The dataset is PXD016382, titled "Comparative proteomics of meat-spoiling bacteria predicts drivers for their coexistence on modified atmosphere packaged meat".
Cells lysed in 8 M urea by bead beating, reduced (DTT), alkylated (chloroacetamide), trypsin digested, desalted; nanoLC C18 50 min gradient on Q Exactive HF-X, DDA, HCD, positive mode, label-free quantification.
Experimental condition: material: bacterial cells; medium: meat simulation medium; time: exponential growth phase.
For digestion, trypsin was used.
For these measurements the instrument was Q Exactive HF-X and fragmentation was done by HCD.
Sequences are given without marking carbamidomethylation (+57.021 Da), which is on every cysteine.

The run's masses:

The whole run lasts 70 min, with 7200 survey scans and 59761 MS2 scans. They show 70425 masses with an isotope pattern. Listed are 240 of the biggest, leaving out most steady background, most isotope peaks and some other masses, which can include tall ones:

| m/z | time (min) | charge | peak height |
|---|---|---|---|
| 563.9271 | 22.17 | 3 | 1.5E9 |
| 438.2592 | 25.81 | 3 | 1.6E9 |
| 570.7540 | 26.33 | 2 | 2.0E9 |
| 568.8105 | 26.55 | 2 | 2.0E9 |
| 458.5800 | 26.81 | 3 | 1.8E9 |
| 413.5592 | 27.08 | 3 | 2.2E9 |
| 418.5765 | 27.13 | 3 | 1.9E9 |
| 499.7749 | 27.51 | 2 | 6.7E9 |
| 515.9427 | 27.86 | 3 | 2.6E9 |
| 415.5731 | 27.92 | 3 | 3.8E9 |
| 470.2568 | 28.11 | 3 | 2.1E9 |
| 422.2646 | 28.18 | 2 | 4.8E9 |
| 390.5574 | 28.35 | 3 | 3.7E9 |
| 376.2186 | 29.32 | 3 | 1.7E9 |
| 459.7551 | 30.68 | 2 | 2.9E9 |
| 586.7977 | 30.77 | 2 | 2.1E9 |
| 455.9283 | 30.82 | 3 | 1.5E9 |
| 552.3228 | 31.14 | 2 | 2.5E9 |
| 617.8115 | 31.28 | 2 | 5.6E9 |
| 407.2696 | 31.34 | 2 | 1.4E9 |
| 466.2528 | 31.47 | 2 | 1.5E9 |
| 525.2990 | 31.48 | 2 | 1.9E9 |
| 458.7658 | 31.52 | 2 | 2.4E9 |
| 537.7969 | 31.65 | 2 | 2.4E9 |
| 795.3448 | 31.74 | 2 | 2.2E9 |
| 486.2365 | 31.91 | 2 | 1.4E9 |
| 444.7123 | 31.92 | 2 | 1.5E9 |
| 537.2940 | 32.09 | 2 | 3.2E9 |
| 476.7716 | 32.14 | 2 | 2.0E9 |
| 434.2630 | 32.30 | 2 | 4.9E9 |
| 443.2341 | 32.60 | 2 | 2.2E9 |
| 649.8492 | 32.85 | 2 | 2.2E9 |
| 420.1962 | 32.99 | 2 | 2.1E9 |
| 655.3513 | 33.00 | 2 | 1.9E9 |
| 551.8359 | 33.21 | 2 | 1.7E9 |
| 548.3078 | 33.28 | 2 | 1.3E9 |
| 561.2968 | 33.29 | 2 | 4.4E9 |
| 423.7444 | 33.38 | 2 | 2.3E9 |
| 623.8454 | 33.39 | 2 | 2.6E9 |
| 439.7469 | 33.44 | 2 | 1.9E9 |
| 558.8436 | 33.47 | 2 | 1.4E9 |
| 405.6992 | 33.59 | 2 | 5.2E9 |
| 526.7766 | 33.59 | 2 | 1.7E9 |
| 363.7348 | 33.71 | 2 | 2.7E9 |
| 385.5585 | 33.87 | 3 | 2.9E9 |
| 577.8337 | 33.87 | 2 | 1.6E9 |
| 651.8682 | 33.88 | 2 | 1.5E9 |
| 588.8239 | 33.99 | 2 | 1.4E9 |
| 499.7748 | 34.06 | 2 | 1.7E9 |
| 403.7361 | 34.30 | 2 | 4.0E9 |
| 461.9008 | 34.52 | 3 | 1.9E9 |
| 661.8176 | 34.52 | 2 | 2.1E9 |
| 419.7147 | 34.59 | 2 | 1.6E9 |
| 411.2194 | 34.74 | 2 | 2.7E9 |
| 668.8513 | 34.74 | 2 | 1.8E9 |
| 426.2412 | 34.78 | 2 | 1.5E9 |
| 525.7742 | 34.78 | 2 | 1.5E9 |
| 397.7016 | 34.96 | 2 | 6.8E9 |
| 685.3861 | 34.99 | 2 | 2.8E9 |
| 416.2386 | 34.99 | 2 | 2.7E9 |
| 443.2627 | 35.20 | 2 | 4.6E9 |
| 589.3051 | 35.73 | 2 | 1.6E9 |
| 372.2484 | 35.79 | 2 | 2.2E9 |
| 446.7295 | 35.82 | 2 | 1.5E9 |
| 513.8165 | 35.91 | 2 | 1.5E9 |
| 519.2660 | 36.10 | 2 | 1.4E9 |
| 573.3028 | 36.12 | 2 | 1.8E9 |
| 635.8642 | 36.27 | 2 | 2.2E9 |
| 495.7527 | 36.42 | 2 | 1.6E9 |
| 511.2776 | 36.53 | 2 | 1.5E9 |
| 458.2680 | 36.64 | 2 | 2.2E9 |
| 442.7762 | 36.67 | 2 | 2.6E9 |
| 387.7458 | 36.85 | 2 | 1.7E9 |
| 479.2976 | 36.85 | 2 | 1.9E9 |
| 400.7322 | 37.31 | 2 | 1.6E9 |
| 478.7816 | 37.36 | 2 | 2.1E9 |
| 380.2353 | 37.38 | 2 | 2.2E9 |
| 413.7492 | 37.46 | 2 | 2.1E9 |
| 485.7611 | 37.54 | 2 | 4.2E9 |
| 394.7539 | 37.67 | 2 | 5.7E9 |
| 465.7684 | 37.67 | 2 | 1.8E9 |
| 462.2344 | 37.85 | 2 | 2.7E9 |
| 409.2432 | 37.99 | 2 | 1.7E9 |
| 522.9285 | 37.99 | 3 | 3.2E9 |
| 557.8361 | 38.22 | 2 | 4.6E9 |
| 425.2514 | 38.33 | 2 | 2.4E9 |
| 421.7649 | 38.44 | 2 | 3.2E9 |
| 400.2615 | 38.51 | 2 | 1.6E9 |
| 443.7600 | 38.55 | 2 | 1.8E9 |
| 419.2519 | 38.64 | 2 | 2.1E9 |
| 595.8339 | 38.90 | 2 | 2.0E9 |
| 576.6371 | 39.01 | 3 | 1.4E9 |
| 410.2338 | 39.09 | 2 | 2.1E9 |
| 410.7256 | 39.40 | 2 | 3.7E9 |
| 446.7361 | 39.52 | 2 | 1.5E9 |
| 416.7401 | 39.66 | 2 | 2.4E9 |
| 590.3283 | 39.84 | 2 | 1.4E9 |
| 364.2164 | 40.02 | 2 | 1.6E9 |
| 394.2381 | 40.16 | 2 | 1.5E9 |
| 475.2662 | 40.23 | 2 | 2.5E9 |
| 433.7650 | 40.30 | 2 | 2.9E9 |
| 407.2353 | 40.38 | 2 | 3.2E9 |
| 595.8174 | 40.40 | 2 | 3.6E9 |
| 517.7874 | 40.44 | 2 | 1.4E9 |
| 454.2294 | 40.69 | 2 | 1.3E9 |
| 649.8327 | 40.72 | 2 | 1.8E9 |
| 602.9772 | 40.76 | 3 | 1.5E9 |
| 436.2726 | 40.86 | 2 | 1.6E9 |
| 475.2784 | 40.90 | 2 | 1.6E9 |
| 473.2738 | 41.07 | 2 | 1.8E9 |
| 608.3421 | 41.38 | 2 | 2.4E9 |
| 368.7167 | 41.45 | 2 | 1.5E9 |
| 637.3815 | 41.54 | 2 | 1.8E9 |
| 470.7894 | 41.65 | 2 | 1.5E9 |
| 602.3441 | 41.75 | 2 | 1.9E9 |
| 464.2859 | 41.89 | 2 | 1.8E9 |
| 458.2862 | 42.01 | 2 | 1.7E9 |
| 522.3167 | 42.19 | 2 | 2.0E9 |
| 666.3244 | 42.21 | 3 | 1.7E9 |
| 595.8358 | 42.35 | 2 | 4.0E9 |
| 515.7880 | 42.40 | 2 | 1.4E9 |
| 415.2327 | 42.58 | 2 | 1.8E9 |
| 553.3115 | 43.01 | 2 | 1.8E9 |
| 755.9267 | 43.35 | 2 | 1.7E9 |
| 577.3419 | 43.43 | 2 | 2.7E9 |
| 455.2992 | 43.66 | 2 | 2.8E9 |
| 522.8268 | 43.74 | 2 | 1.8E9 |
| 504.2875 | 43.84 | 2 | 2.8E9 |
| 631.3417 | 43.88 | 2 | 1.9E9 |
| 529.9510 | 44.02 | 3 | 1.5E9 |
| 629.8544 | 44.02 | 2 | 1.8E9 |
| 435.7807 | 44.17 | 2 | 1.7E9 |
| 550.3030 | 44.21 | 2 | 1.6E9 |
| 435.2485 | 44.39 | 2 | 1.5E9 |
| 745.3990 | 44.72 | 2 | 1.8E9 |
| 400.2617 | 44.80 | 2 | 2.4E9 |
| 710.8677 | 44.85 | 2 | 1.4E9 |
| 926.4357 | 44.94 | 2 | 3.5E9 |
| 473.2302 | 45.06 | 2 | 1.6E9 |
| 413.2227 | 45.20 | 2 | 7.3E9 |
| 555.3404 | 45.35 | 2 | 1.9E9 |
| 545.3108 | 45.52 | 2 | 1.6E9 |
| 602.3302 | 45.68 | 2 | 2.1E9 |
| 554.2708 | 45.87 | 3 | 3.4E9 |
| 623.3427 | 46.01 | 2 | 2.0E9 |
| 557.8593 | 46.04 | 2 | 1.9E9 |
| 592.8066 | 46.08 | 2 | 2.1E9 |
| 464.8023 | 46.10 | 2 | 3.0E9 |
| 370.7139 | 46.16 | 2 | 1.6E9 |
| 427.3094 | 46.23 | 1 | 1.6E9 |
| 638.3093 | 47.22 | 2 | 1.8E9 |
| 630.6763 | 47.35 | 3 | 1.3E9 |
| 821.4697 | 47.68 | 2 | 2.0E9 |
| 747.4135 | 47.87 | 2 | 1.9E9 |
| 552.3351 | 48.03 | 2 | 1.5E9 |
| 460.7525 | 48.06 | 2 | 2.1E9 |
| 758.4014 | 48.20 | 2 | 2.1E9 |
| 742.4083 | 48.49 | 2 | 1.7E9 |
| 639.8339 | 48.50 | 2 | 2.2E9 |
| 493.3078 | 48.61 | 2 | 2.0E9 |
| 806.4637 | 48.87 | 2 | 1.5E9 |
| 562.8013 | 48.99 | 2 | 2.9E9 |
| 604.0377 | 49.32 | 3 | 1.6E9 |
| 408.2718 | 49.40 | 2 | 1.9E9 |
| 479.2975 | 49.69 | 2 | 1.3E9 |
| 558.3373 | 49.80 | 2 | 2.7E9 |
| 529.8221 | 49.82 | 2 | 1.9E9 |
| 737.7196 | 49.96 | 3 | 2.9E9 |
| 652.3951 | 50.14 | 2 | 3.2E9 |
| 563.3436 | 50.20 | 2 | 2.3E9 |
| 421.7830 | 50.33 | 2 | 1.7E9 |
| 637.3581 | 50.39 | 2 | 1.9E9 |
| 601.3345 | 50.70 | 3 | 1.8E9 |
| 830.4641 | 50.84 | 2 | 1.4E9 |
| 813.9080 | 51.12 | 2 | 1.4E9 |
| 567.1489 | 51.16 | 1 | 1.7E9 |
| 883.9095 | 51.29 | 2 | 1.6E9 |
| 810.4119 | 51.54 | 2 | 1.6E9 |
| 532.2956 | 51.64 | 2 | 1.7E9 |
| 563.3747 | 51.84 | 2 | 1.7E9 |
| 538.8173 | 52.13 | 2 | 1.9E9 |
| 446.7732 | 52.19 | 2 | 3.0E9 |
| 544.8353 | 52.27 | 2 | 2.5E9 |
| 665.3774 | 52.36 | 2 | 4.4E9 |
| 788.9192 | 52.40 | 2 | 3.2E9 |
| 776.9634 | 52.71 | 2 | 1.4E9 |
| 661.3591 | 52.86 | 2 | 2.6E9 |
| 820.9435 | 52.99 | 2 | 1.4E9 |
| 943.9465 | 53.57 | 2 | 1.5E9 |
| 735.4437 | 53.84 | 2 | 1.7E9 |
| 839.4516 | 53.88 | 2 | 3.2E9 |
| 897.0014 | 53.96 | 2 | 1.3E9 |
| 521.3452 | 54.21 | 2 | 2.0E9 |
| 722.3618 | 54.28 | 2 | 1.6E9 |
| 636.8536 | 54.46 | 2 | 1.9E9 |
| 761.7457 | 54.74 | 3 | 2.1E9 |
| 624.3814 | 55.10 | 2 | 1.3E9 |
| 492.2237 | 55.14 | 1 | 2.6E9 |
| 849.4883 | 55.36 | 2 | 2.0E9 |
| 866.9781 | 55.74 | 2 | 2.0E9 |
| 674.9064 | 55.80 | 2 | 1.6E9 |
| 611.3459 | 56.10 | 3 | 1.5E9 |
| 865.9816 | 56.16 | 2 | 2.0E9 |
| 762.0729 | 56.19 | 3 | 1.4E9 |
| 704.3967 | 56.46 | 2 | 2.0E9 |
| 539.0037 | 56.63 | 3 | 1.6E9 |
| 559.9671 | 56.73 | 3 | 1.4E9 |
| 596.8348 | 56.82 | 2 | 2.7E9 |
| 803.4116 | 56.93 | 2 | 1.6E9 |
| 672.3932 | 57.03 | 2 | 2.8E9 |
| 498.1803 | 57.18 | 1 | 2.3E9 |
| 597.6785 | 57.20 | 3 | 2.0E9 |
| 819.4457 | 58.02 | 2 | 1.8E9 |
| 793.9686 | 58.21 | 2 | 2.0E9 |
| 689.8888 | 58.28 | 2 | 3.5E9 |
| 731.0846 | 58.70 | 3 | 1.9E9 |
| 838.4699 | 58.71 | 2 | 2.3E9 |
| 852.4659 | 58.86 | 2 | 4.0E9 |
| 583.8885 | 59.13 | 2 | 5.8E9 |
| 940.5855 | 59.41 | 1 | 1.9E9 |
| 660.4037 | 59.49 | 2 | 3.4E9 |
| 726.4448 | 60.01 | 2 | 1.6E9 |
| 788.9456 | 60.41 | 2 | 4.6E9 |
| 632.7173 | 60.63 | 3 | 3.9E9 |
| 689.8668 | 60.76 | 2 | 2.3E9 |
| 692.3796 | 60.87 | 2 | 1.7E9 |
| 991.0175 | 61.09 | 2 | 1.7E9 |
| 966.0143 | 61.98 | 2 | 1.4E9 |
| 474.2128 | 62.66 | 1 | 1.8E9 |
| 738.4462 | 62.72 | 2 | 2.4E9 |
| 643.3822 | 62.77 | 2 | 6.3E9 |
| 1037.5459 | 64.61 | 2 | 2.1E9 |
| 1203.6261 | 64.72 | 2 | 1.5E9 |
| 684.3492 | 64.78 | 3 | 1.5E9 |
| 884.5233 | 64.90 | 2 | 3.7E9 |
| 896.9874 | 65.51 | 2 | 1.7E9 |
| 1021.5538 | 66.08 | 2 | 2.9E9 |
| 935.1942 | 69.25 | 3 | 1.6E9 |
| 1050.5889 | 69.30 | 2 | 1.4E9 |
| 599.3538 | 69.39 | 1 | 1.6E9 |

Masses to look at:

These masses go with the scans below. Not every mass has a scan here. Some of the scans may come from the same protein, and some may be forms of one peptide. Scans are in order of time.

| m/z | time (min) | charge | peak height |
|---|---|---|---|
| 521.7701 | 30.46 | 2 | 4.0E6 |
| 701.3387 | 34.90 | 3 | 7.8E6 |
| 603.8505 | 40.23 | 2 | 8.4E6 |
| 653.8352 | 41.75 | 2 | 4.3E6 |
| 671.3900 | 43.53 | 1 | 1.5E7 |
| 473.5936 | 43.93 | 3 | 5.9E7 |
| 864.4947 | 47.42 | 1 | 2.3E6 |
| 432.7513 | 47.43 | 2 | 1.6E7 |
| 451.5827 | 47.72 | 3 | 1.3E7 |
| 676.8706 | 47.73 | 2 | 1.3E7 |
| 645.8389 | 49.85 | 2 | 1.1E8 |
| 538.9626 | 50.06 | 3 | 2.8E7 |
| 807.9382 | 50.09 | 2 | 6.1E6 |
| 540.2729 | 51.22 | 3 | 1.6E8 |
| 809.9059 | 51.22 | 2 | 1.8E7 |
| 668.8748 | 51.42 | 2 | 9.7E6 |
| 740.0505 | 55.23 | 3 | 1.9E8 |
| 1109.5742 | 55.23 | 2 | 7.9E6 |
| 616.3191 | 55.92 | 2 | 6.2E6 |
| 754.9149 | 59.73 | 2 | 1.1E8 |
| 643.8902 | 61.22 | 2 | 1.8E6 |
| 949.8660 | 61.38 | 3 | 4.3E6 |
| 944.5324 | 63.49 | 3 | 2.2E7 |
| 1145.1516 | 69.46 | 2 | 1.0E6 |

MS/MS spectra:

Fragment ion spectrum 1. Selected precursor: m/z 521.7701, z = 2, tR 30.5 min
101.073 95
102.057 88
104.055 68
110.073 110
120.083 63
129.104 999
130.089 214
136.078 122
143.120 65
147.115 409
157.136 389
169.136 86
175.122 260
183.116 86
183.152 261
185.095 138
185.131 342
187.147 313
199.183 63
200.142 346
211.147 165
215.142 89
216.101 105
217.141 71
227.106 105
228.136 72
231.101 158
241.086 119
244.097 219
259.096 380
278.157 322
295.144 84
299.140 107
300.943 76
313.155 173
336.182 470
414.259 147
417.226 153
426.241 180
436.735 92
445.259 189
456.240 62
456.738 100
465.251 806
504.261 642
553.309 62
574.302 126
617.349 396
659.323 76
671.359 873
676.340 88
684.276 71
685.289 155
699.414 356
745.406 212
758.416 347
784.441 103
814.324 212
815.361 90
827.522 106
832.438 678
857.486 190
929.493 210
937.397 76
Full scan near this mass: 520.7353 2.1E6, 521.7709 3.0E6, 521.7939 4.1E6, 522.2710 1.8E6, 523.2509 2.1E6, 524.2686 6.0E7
Assigned peaks: 175.122 y1; 445.259 y4; 574.302 y5; 671.359 y6; 336.182 y6 2+; 784.441 y7; 259.096 b2; 241.086 b2-H2O; 102.057 a1; 231.101 a2; 101.073 Q immonium
Proposed peptide: EELPEAAQR, 99%
Source protein: Adenylosuccinate synthetase (purA, A0A1D2LGJ9)

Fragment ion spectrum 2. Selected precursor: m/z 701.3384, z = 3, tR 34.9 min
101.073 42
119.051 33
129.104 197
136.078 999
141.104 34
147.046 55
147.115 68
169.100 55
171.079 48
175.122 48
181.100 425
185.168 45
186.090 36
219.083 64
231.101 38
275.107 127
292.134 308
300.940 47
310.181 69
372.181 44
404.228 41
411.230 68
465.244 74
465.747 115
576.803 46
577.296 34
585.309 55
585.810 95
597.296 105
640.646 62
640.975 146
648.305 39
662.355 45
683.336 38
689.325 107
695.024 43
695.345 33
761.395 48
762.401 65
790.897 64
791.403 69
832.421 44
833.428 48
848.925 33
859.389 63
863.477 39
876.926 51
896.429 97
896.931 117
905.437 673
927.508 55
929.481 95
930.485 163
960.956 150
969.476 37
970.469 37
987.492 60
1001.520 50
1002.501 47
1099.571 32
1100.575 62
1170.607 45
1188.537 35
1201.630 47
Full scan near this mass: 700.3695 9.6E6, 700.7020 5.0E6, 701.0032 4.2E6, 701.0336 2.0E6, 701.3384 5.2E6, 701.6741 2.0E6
Assigned peaks: 147.115 y1; 310.181 y2; 411.230 y3; 597.296 y5; 859.389 y7; 987.492 y8; 1100.575 y9; 1201.630 y10; 790.897 y14 2+; 876.926 y16 2+; 905.437 y17 2+; 292.134 b2; 695.345 b13 2+; 129.104 y1-H2O; 969.476 y8-H2O; 970.469 y8-NH3; 896.429 y17-H2O 2+; 896.931 y17-NH3 2+; 960.956 y18-NH3 2+; 275.107 b2-NH3; 186.090 internal QG; 231.101 internal ET; 101.073 Q immonium; 136.078 Y immonium; 791.403 y14 2+ isotope
Proposed peptide: YQGGDNAGHTIKFDGETYK with an M+1 precursor, 99%
Source protein: Adenylosuccinate synthetase (purA, A0A1D2LGJ9)

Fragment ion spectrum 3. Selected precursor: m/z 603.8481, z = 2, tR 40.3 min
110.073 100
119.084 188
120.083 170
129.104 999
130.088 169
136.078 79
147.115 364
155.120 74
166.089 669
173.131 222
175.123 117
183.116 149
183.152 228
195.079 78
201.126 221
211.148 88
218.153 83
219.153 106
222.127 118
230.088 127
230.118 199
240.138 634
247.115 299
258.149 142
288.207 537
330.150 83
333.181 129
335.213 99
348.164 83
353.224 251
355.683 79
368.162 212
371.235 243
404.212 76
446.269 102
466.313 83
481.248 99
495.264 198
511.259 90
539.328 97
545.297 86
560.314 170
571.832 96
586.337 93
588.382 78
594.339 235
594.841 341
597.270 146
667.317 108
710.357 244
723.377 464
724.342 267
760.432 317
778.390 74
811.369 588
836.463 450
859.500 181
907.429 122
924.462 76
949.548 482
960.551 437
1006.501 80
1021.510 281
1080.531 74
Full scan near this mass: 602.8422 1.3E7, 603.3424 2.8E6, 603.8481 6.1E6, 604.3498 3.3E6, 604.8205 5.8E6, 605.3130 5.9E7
Assigned peaks: 147.115 y1; 333.181 y3; 446.269 y4; 560.314 y5; 723.377 y6; 836.463 y7; 949.548 y8; 539.328 y9 2+; 258.149 b2; 371.235 b3; 129.104 y1-H2O; 130.088 y1-NH3; 240.138 b2-H2O; 353.224 b3-H2O; 466.313 b4-H2O; 594.841 parent-H2O 2+; 136.078 Y immonium
Proposed peptide: EKLLYNLGEK, 99%
Source protein: Adenylosuccinate synthetase (purA, A0A1D2LGJ9)
Probably co-isolated: VM(ox)TVGDTQLVK [z=2] - 247.115 b2; 348.164 b3; 588.382 y5; 760.432 y7; 859.500 y8; 960.551 y9

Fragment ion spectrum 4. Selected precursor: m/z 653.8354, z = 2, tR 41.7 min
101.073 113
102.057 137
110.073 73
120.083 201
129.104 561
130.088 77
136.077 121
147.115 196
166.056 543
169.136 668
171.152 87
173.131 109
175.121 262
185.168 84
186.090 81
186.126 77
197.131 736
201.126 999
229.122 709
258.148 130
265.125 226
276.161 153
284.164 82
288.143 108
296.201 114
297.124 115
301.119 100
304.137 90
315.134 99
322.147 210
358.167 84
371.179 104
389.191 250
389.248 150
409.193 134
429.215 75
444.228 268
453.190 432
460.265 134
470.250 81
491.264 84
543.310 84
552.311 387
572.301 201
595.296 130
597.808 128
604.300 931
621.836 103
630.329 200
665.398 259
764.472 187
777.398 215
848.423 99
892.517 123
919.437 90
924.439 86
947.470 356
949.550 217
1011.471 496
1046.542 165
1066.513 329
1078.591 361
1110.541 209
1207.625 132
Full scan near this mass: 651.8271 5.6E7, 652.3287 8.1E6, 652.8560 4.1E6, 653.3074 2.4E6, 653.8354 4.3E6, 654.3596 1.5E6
Assigned peaks: 175.121 y1; 444.228 y4; 630.329 y6; 777.398 y7; 924.439 y8; 1011.471 y9; 1110.541 y10; 604.300 y11 2+; 197.131 b2; 296.201 b3; 947.470 y9-CH4SO; 1046.542 y10-CH4SO; 572.301 y11-CH4SO 2+; 595.296 y11-H2O 2+; 169.136 a2; 621.836 parent-CH4SO 2+; 284.164 internal PVS; 120.083 F immonium
Proposed peptide: VPVSM(ox)FSVGPDR, 99%
Source protein: Adenylosuccinate synthetase (purA, A0A1D2LGJ9)
Probably co-isolated: VEEGQVIYIEK [z=2] - 147.115 y1; 229.122 b2; 276.161 y2; 358.167 b3; 389.248 y3; 552.311 y4; 665.398 y5; 949.550 y8; 1078.591 y9

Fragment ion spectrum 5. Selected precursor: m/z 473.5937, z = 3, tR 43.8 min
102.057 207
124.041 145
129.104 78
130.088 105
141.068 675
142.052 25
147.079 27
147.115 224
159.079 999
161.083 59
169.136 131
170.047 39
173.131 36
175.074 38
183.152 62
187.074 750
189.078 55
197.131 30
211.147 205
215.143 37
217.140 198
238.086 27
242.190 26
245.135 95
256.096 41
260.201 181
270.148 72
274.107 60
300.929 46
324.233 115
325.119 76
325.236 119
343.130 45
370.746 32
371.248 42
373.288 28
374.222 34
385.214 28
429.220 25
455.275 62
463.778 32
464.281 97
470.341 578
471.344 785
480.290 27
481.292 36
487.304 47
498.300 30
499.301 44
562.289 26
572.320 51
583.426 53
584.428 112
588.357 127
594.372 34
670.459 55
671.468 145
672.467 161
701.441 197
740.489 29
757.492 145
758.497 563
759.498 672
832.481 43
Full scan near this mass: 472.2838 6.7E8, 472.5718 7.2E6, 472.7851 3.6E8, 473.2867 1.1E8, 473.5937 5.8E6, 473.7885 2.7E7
Assigned peaks: 147.115 y1; 572.320 y5; 562.289 y10 2+; 197.131 b2; 130.088 y1-NH3; 169.136 a2
Proposed peptide: VPVSMFSVGPDRK, 50%
Source protein: Adenylosuccinate synthetase (purA, A0A1D2LGJ9), if the peptide is right

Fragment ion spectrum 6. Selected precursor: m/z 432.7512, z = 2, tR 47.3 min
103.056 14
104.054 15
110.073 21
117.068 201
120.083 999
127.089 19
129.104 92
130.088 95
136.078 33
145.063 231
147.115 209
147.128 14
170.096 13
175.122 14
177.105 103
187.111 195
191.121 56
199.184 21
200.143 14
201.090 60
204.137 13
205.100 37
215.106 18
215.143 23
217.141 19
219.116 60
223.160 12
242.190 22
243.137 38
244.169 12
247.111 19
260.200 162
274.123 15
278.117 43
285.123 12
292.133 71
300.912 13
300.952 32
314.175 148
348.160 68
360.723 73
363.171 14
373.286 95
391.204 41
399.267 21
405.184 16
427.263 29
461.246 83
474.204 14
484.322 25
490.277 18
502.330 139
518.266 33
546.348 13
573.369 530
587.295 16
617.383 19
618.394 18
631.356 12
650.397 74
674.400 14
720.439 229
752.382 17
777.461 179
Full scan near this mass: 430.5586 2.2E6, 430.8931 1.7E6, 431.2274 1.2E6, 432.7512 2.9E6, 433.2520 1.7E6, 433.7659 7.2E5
Assigned peaks: 147.115 y1; 260.200 y2; 373.286 y3; 502.330 y4; 573.369 y5; 720.439 y6; 360.723 y6 2+; 777.461 y7; 145.063 b2; 292.133 b3; 363.171 b4; 129.104 y1-H2O; 130.088 y1-NH3; 242.190 y2-H2O; 484.322 y4-H2O; 274.123 b3-H2O; 474.204 b5-H2O; 587.295 b6-H2O; 117.068 a2; 177.105 internal GF-CO; 191.121 internal FA-CO; 201.090 internal AE; 205.100 internal GF; 215.143 internal EL-CO; 219.116 internal FA; 243.137 internal EL; 314.175 internal AEL; 348.160 internal FAE; 405.184 internal GFAE; 427.263 internal AELI; 461.246 internal FAEL; 120.083 F immonium
Proposed peptide: SGFAELIK, 99%
Source protein: 3-dehydroquinate synthase (aroB, A0A1D2LLQ3)

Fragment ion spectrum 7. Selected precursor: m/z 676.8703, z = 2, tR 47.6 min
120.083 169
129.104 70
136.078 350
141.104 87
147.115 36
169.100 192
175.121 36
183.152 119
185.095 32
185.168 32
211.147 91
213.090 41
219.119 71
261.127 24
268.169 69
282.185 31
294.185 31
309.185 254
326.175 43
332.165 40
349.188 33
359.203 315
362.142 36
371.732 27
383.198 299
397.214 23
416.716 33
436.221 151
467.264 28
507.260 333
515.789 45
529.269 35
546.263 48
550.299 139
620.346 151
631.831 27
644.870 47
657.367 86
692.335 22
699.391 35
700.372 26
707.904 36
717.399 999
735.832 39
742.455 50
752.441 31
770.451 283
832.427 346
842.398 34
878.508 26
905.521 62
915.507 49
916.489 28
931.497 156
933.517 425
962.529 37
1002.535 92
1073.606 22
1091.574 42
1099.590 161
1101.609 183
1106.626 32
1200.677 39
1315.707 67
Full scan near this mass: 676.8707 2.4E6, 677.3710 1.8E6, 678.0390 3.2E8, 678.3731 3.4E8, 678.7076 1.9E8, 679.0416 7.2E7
Assigned peaks: 147.115 y1; 294.185 y2; 878.508 y7; 1106.626 y9; 362.142 b3; 129.104 y1-H2O; 219.119 a2; 644.870 parent-CH4SO 2+; 120.083 F immonium
Proposed peptide: M(ox)VDLLDKEVFK, 90%
Source protein: Adenylosuccinate synthetase (purA, A0A1D2LGJ9)

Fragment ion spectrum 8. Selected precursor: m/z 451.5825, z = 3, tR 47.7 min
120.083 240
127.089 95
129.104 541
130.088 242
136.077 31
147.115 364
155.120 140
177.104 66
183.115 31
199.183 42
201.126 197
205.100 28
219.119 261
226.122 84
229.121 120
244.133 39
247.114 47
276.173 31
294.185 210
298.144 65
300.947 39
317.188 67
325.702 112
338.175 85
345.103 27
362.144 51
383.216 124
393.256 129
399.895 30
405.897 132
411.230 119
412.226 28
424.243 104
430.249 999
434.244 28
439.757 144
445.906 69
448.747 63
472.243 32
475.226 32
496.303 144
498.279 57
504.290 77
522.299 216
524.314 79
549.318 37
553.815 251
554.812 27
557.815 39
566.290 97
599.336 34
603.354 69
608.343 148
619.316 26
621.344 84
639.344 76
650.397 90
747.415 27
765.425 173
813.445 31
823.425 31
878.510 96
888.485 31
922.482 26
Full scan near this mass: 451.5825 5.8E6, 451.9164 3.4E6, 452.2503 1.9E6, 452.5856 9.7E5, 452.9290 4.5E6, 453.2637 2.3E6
The same neutral mass as scan 7, in a different charge state and at about the same time. Recurring here: scan 7's b3, y1, y2 and y7.
Assigned peaks: 147.115 y1; 294.185 y2; 393.256 y3; 522.299 y4; 650.397 y5; 325.702 y5 2+; 765.425 y6; 383.216 y6 2+; 878.510 y7; 439.757 y7 2+; 496.303 y8 2+; 553.815 y9 2+; 603.354 y10 2+; 247.114 b2; 362.144 b3; 475.226 b4; 129.104 y1-H2O; 130.088 y1-NH3; 276.173 y2-H2O; 504.290 y4-H2O; 317.188 y5-NH3 2+; 747.415 y6-H2O; 183.115 b2-CH4SO; 298.144 b3-CH4SO; 411.230 b4-CH4SO; 524.314 b5-CH4SO; 639.344 b6-CH4SO; 219.119 a2; 430.249 parent-CH4SO 3+; 445.906 parent-NH3 3+; 201.126 internal DL-CO; 229.121 internal DL; 244.133 internal DK; 472.243 internal DKEV; 120.083 F immonium
Proposed peptide: M(ox)VDLLDKEVFK, 99%
Source protein: Adenylosuccinate synthetase (purA, A0A1D2LGJ9)

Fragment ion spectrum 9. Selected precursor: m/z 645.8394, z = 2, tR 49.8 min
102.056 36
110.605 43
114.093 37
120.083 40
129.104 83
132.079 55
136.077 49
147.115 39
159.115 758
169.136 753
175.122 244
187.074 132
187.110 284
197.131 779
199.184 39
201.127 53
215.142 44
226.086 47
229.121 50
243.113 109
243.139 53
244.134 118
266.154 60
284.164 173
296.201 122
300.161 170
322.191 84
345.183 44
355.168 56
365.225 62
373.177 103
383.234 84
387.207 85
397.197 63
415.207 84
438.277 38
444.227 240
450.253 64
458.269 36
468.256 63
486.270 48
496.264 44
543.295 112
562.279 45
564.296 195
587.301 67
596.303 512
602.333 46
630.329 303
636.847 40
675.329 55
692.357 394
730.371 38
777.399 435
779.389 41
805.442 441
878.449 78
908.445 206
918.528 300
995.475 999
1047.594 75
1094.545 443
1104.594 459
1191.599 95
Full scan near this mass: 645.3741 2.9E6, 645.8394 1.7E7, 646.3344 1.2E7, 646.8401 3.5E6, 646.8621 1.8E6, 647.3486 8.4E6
Compared with scan 4, this peptide measures about 15.99 Da lighter. Shared peaks include scan 4's b2, b3, y1, y4, y6 and y7. Shifted by that mass, divided by the ion's charge: that scan's y8 to 908.445, y9 to 995.475, y10 to 1094.545, y11 2+ to 596.303.
Assigned peaks: 175.122 y1; 387.207 y3; 444.227 y4; 543.295 y5; 630.329 y6; 777.399 y7; 908.445 y8; 995.475 y9; 1094.545 y10; 1191.599 y11; 596.303 y11 2+; 197.131 b2; 296.201 b3; 383.234 b4; 587.301 y11-H2O 2+; 365.225 b4-H2O; 496.264 b5-H2O; 730.371 b7-H2O; 169.136 a2; 266.154 internal PVS-H2O; 284.164 internal PVS; 415.207 internal PVSM; 562.279 internal PVSMF; 120.083 F immonium
Proposed peptide: VPVSMFSVGPDR, 99%
Source protein: Adenylosuccinate synthetase (purA, A0A1D2LGJ9)
Probably co-isolated: SVGELLQNQFR [z=2] - 187.110 b2; 244.134 b3; 322.191 y2; 373.177 b4; 450.253 y3; 564.296 y4; 692.357 y5; 805.442 y6; 918.528 y7; 1104.594 y9

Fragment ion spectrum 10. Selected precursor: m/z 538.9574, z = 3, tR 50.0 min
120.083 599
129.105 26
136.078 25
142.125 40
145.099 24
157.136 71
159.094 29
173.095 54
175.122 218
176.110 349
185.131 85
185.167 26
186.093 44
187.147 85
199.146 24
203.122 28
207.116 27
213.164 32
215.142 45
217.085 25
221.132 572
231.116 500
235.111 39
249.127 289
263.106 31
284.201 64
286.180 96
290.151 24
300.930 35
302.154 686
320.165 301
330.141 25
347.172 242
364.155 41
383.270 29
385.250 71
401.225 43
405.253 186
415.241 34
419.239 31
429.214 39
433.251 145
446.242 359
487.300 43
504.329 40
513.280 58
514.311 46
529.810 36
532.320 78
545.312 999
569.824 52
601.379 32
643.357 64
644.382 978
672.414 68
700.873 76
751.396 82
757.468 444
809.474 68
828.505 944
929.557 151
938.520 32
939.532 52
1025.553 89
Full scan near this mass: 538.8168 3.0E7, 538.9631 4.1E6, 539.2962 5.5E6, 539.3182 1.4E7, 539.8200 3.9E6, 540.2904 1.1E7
Assigned peaks: 175.122 y1; 601.379 y5; 672.414 y6; 809.474 y7; 938.520 y8; 1025.553 y9; 513.280 y9 2+; 569.824 y10 2+; 643.357 y11 2+; 700.873 y12 2+; 751.396 y13 2+; 215.142 b2; 187.147 a2; 120.083 F immonium
Proposed peptide: ITDFLSEHAEIIAR, 90%
Source protein: Adenylosuccinate synthetase (purA, A0A1D2LGJ9)
Probably co-isolated: FTALVVVGDR [z=2] - 249.127 b2; 290.151 y2; 320.165 b3; 347.172 y3; 433.251 b4; 446.242 y4; 532.320 b5; 545.312 y5; 644.382 y6; 757.468 y7; 828.505 y8; 929.557 y9

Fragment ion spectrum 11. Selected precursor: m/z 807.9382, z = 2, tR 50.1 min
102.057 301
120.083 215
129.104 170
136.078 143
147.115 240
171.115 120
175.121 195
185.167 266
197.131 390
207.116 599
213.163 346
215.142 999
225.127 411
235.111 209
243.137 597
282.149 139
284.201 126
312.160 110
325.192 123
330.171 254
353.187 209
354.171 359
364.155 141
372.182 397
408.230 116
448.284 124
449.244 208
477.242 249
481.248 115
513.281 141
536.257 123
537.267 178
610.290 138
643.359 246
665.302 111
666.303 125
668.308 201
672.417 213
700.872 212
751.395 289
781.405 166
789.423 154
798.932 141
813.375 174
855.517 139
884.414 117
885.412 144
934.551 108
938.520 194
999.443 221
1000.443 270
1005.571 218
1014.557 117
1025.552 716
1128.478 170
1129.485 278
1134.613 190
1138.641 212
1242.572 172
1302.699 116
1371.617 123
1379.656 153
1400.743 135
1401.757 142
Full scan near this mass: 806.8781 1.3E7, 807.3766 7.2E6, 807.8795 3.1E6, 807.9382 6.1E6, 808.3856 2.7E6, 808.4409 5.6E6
The same neutral mass as scan 10, at another charge and at about the same time. The peaks in common include that scan's y1, y6, y8, y9, y9 2+, y11 2+, y12 2+ and y13 2+.
Assigned peaks: 175.121 y1; 672.417 y6; 938.520 y8; 1025.552 y9; 513.281 y9 2+; 1138.641 y10; 643.359 y11 2+; 1400.743 y12; 700.872 y12 2+; 751.395 y13 2+; 215.142 b2; 330.171 b3; 477.242 b4; 197.131 b2-H2O; 312.160 b3-H2O; 449.244 a4; 798.932 parent-H2O 2+; 364.155 internal TDF; 102.057 E immonium; 120.083 F immonium; 1401.757 y12 isotope
Proposed peptide: ITDFLSEHAEIIAR, 99%
Source protein: Adenylosuccinate synthetase (purA, A0A1D2LGJ9)

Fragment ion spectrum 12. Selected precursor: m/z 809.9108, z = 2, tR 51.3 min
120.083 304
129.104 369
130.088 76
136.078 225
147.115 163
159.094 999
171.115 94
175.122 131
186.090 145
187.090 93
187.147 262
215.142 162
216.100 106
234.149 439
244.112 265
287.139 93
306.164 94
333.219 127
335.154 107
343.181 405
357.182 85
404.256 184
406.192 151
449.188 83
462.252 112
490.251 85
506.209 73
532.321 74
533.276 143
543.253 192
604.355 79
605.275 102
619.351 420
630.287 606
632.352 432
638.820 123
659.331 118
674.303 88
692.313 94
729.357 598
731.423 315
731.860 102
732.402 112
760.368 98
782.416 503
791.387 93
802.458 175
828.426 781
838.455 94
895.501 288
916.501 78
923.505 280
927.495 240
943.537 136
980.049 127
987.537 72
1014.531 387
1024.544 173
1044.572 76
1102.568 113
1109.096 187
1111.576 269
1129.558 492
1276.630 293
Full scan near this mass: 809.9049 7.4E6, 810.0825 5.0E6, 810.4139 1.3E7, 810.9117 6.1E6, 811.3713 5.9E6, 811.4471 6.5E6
Assigned peaks: 175.122 y1; 335.154 y2; 406.192 y3; 543.253 y4; 630.287 y5; 729.357 y6; 828.426 y7; 927.495 y8; 1014.531 y9; 1129.558 y10; 1276.630 y11; 638.820 y11 2+; 731.860 y12 2+; 760.368 y13 2+; 343.181 b3; 490.251 b4; 605.275 b5; 692.313 b6; 791.387 b7; 674.303 b6-H2O; 129.104 a2; 244.112 internal GW; 449.188 internal WFD; 506.209 internal GWFD; 120.083 F immonium; 159.094 W immonium
Proposed peptide: VGWFDSVVVSHACR, 90%
Source protein: Adenylosuccinate synthetase (purA, A0A1D2LGJ9)
Probably co-isolated: KFDAAVVANADNTSELYSQAVSK [z=3] - 147.115 y1; 234.149 y2; 333.219 y3; 404.256 y4; 532.321 y5; 533.276 b5; 619.351 y6; 632.352 b6; 731.423 b7; 782.416 y7; 802.458 b8; 895.501 y8; 916.501 b9; 987.537 b10; 1024.544 y9; 1102.568 b11; 1111.576 y10

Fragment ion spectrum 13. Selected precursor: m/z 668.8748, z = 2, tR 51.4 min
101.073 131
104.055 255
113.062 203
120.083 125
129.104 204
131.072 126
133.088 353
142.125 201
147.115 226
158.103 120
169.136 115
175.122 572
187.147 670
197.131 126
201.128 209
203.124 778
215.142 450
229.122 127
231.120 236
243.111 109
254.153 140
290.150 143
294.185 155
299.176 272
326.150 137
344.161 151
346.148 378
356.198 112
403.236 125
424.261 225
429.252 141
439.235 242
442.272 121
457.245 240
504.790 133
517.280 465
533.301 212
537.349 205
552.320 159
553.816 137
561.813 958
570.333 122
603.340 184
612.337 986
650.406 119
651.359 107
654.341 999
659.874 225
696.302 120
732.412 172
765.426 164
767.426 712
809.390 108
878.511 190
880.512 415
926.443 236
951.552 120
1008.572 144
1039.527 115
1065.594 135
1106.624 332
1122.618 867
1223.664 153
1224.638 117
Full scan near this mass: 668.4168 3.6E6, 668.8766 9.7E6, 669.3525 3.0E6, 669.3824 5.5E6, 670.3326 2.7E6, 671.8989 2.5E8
Relative to scan 8, the neutral mass is about 15.99 Da lighter. The peaks in common include scan 8's y1, y2, y6, y7 and y9 2+. Shifted by that mass: that scan's b2 to 231.120, b3 to 346.148.
Assigned peaks: 147.115 y1; 294.185 y2; 765.426 y6; 878.511 y7; 1106.624 y9; 553.816 y9 2+; 231.120 b2; 346.148 b3; 129.104 y1-H2O; 203.124 a2; 104.055 M immonium; 120.083 F immonium
Proposed peptide: MVDLLDKEVFK, 99%
Source protein: Adenylosuccinate synthetase (purA, A0A1D2LGJ9)

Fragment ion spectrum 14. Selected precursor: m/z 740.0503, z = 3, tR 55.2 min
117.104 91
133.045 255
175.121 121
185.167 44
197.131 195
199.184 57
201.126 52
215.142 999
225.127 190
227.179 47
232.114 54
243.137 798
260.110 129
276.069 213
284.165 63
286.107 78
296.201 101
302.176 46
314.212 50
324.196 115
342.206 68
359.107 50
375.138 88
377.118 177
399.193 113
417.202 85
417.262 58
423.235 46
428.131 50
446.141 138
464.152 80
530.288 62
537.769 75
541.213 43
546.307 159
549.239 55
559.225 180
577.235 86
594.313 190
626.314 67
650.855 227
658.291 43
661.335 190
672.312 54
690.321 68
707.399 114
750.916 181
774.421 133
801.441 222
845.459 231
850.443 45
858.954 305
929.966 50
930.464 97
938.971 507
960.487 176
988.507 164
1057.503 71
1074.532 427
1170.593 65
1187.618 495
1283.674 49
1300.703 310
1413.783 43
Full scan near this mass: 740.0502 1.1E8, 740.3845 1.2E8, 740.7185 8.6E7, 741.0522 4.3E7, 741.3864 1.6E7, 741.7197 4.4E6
Assigned peaks: 175.121 y1; 417.262 y3; 546.307 y4; 661.335 y5; 774.421 y6; 845.459 y7; 423.235 y7 2+; 960.487 y8; 1074.532 y9; 537.769 y9 2+; 1187.618 y10; 594.313 y10 2+; 1300.703 y11; 650.855 y11 2+; 1413.783 y12; 707.399 y12 2+; 750.916 y13 2+; 801.441 y14 2+; 858.954 y15 2+; 938.971 y16 2+; 626.314 y16 3+; 988.507 y17 2+; 243.137 b2; 342.206 b3; 1057.503 y9-NH3; 1170.593 y10-NH3; 1283.674 y11-NH3; 850.443 y15-NH3 2+; 929.966 y16-H2O 2+; 930.464 y16-NH3 2+; 225.127 b2-H2O; 324.196 b3-H2O; 215.142 a2; 314.212 a3; 199.184 internal II-CO; 201.126 internal SI; 227.179 internal II; 232.114 internal VC-CO; 260.110 internal VC; 276.069 internal CD; 284.165 internal TSI-H2O; 302.176 internal TSI; 359.107 internal CDT-H2O; 375.138 internal VCD; 377.118 internal CDT; 417.202 internal DTSI; 464.152 internal CDTS; 133.045 C(cam) immonium
Proposed peptide: ELVCDTSIILNDALDENKR, 99%
Source protein: Adenylosuccinate synthetase (purA, A0A1D2LGJ9)

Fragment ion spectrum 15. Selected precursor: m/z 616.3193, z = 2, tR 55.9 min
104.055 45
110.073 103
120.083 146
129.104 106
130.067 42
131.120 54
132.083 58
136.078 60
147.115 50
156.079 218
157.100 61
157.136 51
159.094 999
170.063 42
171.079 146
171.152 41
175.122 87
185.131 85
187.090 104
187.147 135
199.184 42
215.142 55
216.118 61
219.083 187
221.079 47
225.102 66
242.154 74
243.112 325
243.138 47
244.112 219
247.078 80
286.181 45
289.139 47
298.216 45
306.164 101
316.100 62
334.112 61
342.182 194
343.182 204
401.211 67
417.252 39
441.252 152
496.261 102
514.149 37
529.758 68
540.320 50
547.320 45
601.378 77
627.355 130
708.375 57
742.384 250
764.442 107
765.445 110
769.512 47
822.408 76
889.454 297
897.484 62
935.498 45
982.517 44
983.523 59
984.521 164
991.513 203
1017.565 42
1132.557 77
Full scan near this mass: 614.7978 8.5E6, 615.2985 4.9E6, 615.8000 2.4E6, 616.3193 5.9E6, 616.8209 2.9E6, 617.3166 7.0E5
Against scan 12, the neutral mass is about 387.18 Da lighter. The peaks in common include scan 12's b3. Moved by the same mass: scan 12's y6 to 342.182 (y3 here), y7 to 441.252 (y4 here), y8 to 540.320 (y5 here), y9 to 627.355 (y6 here), y10 to 742.384 (y7 here).
Assigned peaks: 156.079 y1; 243.112 y2; 342.182 y3; 441.252 y4; 540.320 y5; 627.355 y6; 742.384 y7; 889.454 y8; 1132.557 y10; 157.100 b2; 343.182 b3; 225.102 y2-H2O; 129.104 a2; 216.118 internal GW-CO; 244.112 internal GW; 286.181 internal SVV; 298.216 internal VVV; 401.211 internal DSVV; 110.073 H immonium; 120.083 F immonium; 159.094 W immonium
Proposed peptide: VGWFDSVVVSH, 99%
Source protein: Adenylosuccinate synthetase (purA, A0A1D2LGJ9)

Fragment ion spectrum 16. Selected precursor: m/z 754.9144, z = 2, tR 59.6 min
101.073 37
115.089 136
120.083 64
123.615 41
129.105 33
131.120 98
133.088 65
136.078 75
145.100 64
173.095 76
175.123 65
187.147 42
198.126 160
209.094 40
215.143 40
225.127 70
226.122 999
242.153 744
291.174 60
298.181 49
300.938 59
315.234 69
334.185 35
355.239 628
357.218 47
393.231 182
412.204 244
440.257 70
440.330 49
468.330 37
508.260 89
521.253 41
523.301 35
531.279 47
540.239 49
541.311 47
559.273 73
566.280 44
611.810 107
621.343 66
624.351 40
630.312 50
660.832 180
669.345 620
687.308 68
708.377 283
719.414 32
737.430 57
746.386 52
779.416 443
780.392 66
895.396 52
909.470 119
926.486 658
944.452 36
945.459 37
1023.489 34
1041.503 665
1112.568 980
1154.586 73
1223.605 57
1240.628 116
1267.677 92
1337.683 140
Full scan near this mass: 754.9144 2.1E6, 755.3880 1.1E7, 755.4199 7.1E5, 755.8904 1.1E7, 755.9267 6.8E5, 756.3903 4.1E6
Assigned peaks: 540.239 y4; 687.308 y5; 944.452 y8; 1041.503 y9; 521.253 y9 2+; 1154.586 y10; 1267.677 y11; 242.153 b2; 355.239 b3; 468.330 b4; 129.105 y1-H2O; 1023.489 y9-H2O; 225.127 b2-NH3; 440.330 a4; 298.181 internal IPS; 101.073 Q immonium; 120.083 F immonium; 136.078 Y immonium; 945.459 y8 isotope
Proposed peptide: LQLIPSGIFYDDK, 99%
Source protein: Adenylosuccinate synthetase (purA, A0A1D2LGJ9)
Probably co-isolated: ATPQWFASIDAFR [z=2] - 173.095 b2; 175.123 y1; 393.231 y3; 508.260 y4; 621.343 y5; 708.377 y6; 779.416 y7; 926.486 y8; 1112.568 y9; 1240.628 y10; 1337.683 y11

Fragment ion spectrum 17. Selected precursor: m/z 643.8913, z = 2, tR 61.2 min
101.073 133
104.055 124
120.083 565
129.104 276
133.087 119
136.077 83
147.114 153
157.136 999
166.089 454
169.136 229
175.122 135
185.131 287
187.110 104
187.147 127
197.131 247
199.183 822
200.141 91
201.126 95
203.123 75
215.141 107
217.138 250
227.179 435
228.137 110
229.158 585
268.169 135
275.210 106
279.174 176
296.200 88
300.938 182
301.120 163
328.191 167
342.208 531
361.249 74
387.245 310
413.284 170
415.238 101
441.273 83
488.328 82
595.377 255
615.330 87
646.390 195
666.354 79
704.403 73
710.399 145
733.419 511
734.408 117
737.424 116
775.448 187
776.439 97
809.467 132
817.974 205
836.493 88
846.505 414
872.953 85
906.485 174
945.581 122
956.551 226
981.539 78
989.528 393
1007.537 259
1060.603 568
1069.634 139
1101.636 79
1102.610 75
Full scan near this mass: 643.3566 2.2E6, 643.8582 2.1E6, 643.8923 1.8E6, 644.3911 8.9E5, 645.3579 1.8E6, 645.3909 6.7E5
Assigned peaks: 147.114 y1; 361.249 y3; 646.390 y6; 733.419 y7; 846.505 y8; 945.581 y9; 1060.603 y10; 227.179 b2; 342.208 b3; 441.273 b4; 129.104 y1-H2O; 415.238 y8-NH3 2+; 199.183 a2; 413.284 a4; 328.191 internal LDV
Proposed peptide: LLDVLSGLDTLK, 99%
Source protein: Adenylosuccinate synthetase (purA, A0A1D2LGJ9)

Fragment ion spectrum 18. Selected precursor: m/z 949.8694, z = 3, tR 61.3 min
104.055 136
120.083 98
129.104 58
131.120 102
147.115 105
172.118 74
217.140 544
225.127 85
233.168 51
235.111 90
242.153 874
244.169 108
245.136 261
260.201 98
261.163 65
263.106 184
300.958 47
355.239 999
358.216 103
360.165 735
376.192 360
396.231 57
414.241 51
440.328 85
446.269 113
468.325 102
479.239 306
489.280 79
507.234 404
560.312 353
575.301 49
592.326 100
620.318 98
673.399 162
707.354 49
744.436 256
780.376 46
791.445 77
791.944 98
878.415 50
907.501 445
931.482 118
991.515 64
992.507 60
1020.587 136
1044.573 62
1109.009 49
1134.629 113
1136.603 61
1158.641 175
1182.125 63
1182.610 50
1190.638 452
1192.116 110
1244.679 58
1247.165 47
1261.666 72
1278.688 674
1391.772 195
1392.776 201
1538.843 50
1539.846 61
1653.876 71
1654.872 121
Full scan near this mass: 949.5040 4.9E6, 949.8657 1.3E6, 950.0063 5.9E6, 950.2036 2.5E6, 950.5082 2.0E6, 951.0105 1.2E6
Against scan 16, the neutral mass is about 1338.77 Da heavier. The peaks in common include that scan's b2, b3 and b4. Moved by the same mass, divided by the ion's charge: that scan's y9 2+ to 1190.638 (y22 2+ here).
Assigned peaks: 147.115 y1; 244.169 y2; 358.216 y3; 931.482 y9; 1044.573 y10; 1244.679 y12; 1190.638 y22 2+; 1247.165 y23 2+; 242.153 b2; 355.239 b3; 468.325 b4; 129.104 y1-H2O; 791.944 y15-H2O 2+; 1182.125 y22-NH3 2+; 225.127 b2-NH3; 440.328 a4; 104.055 M immonium; 120.083 F immonium
Proposed peptide: LQLIPSGIFYDDKLSIIGNGM(ox)VVNPK, 90%
Source protein: Adenylosuccinate synthetase (purA, A0A1D2LGJ9)
Probably co-isolated: MIDFLSGNIYAINGEIK [z=2] - 245.136 b2; 260.201 y2; 360.165 b3; 446.269 y4; 507.234 b4; 560.312 y5; 620.318 b5; 673.399 y6; 707.354 b6; 744.436 y7; 878.415 b8; 907.501 y8; 1020.587 y9; 1134.629 y10; 1278.688 y12; 1391.772 y13; 1538.843 y14; 1653.876 y15

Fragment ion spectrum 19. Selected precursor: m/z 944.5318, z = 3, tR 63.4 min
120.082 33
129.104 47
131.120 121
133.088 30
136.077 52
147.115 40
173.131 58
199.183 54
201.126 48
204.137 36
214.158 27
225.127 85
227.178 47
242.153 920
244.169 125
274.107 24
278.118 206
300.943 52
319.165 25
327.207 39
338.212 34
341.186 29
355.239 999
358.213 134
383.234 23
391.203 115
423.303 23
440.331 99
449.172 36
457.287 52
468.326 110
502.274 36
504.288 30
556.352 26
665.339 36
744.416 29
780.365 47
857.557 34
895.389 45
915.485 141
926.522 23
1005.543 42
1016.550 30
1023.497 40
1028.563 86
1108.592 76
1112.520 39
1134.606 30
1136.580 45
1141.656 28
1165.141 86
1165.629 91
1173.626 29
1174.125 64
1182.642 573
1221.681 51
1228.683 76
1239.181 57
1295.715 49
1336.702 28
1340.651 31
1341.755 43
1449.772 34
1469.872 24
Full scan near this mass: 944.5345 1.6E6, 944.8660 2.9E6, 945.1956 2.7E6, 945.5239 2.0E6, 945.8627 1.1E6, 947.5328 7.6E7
Against scan 18, this peptide measures about 16.01 Da lighter. The peaks in common include that scan's b2, b3, b4, y1, y2 and y3. Moved by the same mass, divided by the ion's charge: scan 18's y9 to 915.485, y10 to 1028.563, y12 to 1228.683, y22 2+ to 1182.642, y23 2+ to 1239.181.
Assigned peaks: 147.115 y1; 244.169 y2; 358.213 y3; 457.287 y4; 556.352 y5; 744.416 y7; 915.485 y9; 1028.563 y10; 1141.656 y11; 1228.683 y12; 1469.872 y14; 1005.543 y18 2+; 1182.642 y22 2+; 1239.181 y23 2+; 1295.715 y24 2+; 242.153 b2; 355.239 b3; 468.326 b4; 129.104 y1-H2O; 341.186 y3-NH3; 1173.626 y22-H2O 2+; 1174.125 y22-NH3 2+; 225.127 b2-NH3; 338.212 b3-NH3; 214.158 a2; 440.331 a4; 173.131 internal LS-CO; 199.183 internal LI-CO; 201.126 internal LS; 227.178 internal LI; 502.274 internal PSGIF; 665.339 internal PSGIFY; 120.082 F immonium; 136.077 Y immonium
Proposed peptide: LQLIPSGIFYDDKLSIIGNGMVVNPK, 99%
Source protein: Adenylosuccinate synthetase (purA, A0A1D2LGJ9)

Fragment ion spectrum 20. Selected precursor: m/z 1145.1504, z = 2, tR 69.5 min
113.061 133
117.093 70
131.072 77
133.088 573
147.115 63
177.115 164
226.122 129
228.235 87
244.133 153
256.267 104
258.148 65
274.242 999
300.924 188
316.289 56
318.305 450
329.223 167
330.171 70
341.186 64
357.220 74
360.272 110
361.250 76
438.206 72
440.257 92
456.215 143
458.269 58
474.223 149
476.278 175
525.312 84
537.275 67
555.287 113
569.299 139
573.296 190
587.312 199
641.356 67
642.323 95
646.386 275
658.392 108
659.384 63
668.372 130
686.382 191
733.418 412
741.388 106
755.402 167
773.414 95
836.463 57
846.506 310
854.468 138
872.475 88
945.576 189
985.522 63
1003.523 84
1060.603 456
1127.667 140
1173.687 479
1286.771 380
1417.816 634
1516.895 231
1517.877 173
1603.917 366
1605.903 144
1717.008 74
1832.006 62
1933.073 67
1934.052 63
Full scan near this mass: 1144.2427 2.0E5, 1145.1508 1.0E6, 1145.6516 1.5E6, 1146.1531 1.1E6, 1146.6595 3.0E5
Relative to scan 17, the neutral mass is about 1002.52 Da heavier. Recurring here: that scan's y1, y3, y6, y7, y8, y9 and y10.
Assigned peaks: 147.115 y1; 361.250 y3; 476.278 y4; 646.386 y6; 733.418 y7; 846.506 y8; 945.576 y9; 1060.603 y10; 1173.687 y11; 1286.771 y12; 1417.816 y13; 1516.895 y14; 1603.917 y15; 1717.008 y16; 1933.073 y18; 244.133 b3; 357.220 b4; 458.269 b5; 573.296 b6; 686.382 b7; 773.414 b8; 872.475 b9; 1003.523 b10; 226.122 b3-H2O; 440.257 b5-H2O; 555.287 b6-H2O; 668.372 b7-H2O; 755.402 b8-H2O; 854.468 b9-H2O; 985.522 b10-H2O; 329.223 a4; 258.148 internal SGL; 330.171 internal LTD
Proposed peptide: VSGLTDLSVMLLDVLSGLDTLK, 99%
Source protein: Adenylosuccinate synthetase (purA, A0A1D2LGJ9)

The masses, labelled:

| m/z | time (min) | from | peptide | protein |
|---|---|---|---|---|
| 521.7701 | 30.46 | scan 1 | EELPEAAQR | purA |
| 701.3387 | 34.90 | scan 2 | YQGGDNAGHTIKFDGETYK with an M+1 precursor | purA |
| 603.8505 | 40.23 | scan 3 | EKLLYNLGEK | purA |
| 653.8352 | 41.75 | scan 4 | VPVSM(ox)FSVGPDR | purA |
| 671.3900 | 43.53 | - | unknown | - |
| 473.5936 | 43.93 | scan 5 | VPVSMFSVGPDRK (uncertain) | purA, if the peptide is right |
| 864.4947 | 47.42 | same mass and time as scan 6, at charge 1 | SGFAELIK | aroB |
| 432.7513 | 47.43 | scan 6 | SGFAELIK | aroB |
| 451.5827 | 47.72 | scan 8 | M(ox)VDLLDKEVFK | purA |
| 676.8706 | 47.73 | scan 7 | M(ox)VDLLDKEVFK | purA |
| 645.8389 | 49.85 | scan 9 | VPVSMFSVGPDR | purA |
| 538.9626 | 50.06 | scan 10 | ITDFLSEHAEIIAR | purA |
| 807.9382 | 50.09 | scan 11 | ITDFLSEHAEIIAR | purA |
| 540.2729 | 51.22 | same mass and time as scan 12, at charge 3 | VGWFDSVVVSHACR | purA |
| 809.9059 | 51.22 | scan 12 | VGWFDSVVVSHACR | purA |
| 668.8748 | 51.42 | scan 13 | MVDLLDKEVFK | purA |
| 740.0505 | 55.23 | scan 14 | ELVCDTSIILNDALDENKR | purA |
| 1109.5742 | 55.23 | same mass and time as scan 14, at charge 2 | ELVCDTSIILNDALDENKR | purA |
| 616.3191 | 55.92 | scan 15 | VGWFDSVVVSH | purA |
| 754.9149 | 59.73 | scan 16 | LQLIPSGIFYDDK | purA |
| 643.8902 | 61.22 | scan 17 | LLDVLSGLDTLK | purA |
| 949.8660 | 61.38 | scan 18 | LQLIPSGIFYDDKLSIIGNGM(ox)VVNPK | purA |
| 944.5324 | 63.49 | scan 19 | LQLIPSGIFYDDKLSIIGNGMVVNPK | purA |
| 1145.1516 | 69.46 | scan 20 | VSGLTDLSVMLLDVLSGLDTLK | purA |

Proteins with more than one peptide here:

- Scans 1, 2, 3, 4, 7, 8, 9, 10, 11, 12, 13, 14, 15, 16, 17, 18, 19 and 20: 13 peptides of Adenylosuccinate synthetase (purA, A0A1D2LGJ9). These scans cover residues 19-77, 147-167, 198-216, 306-341, 387-395 and 406-417 of its 429 residues. Scan 5 may belong here too.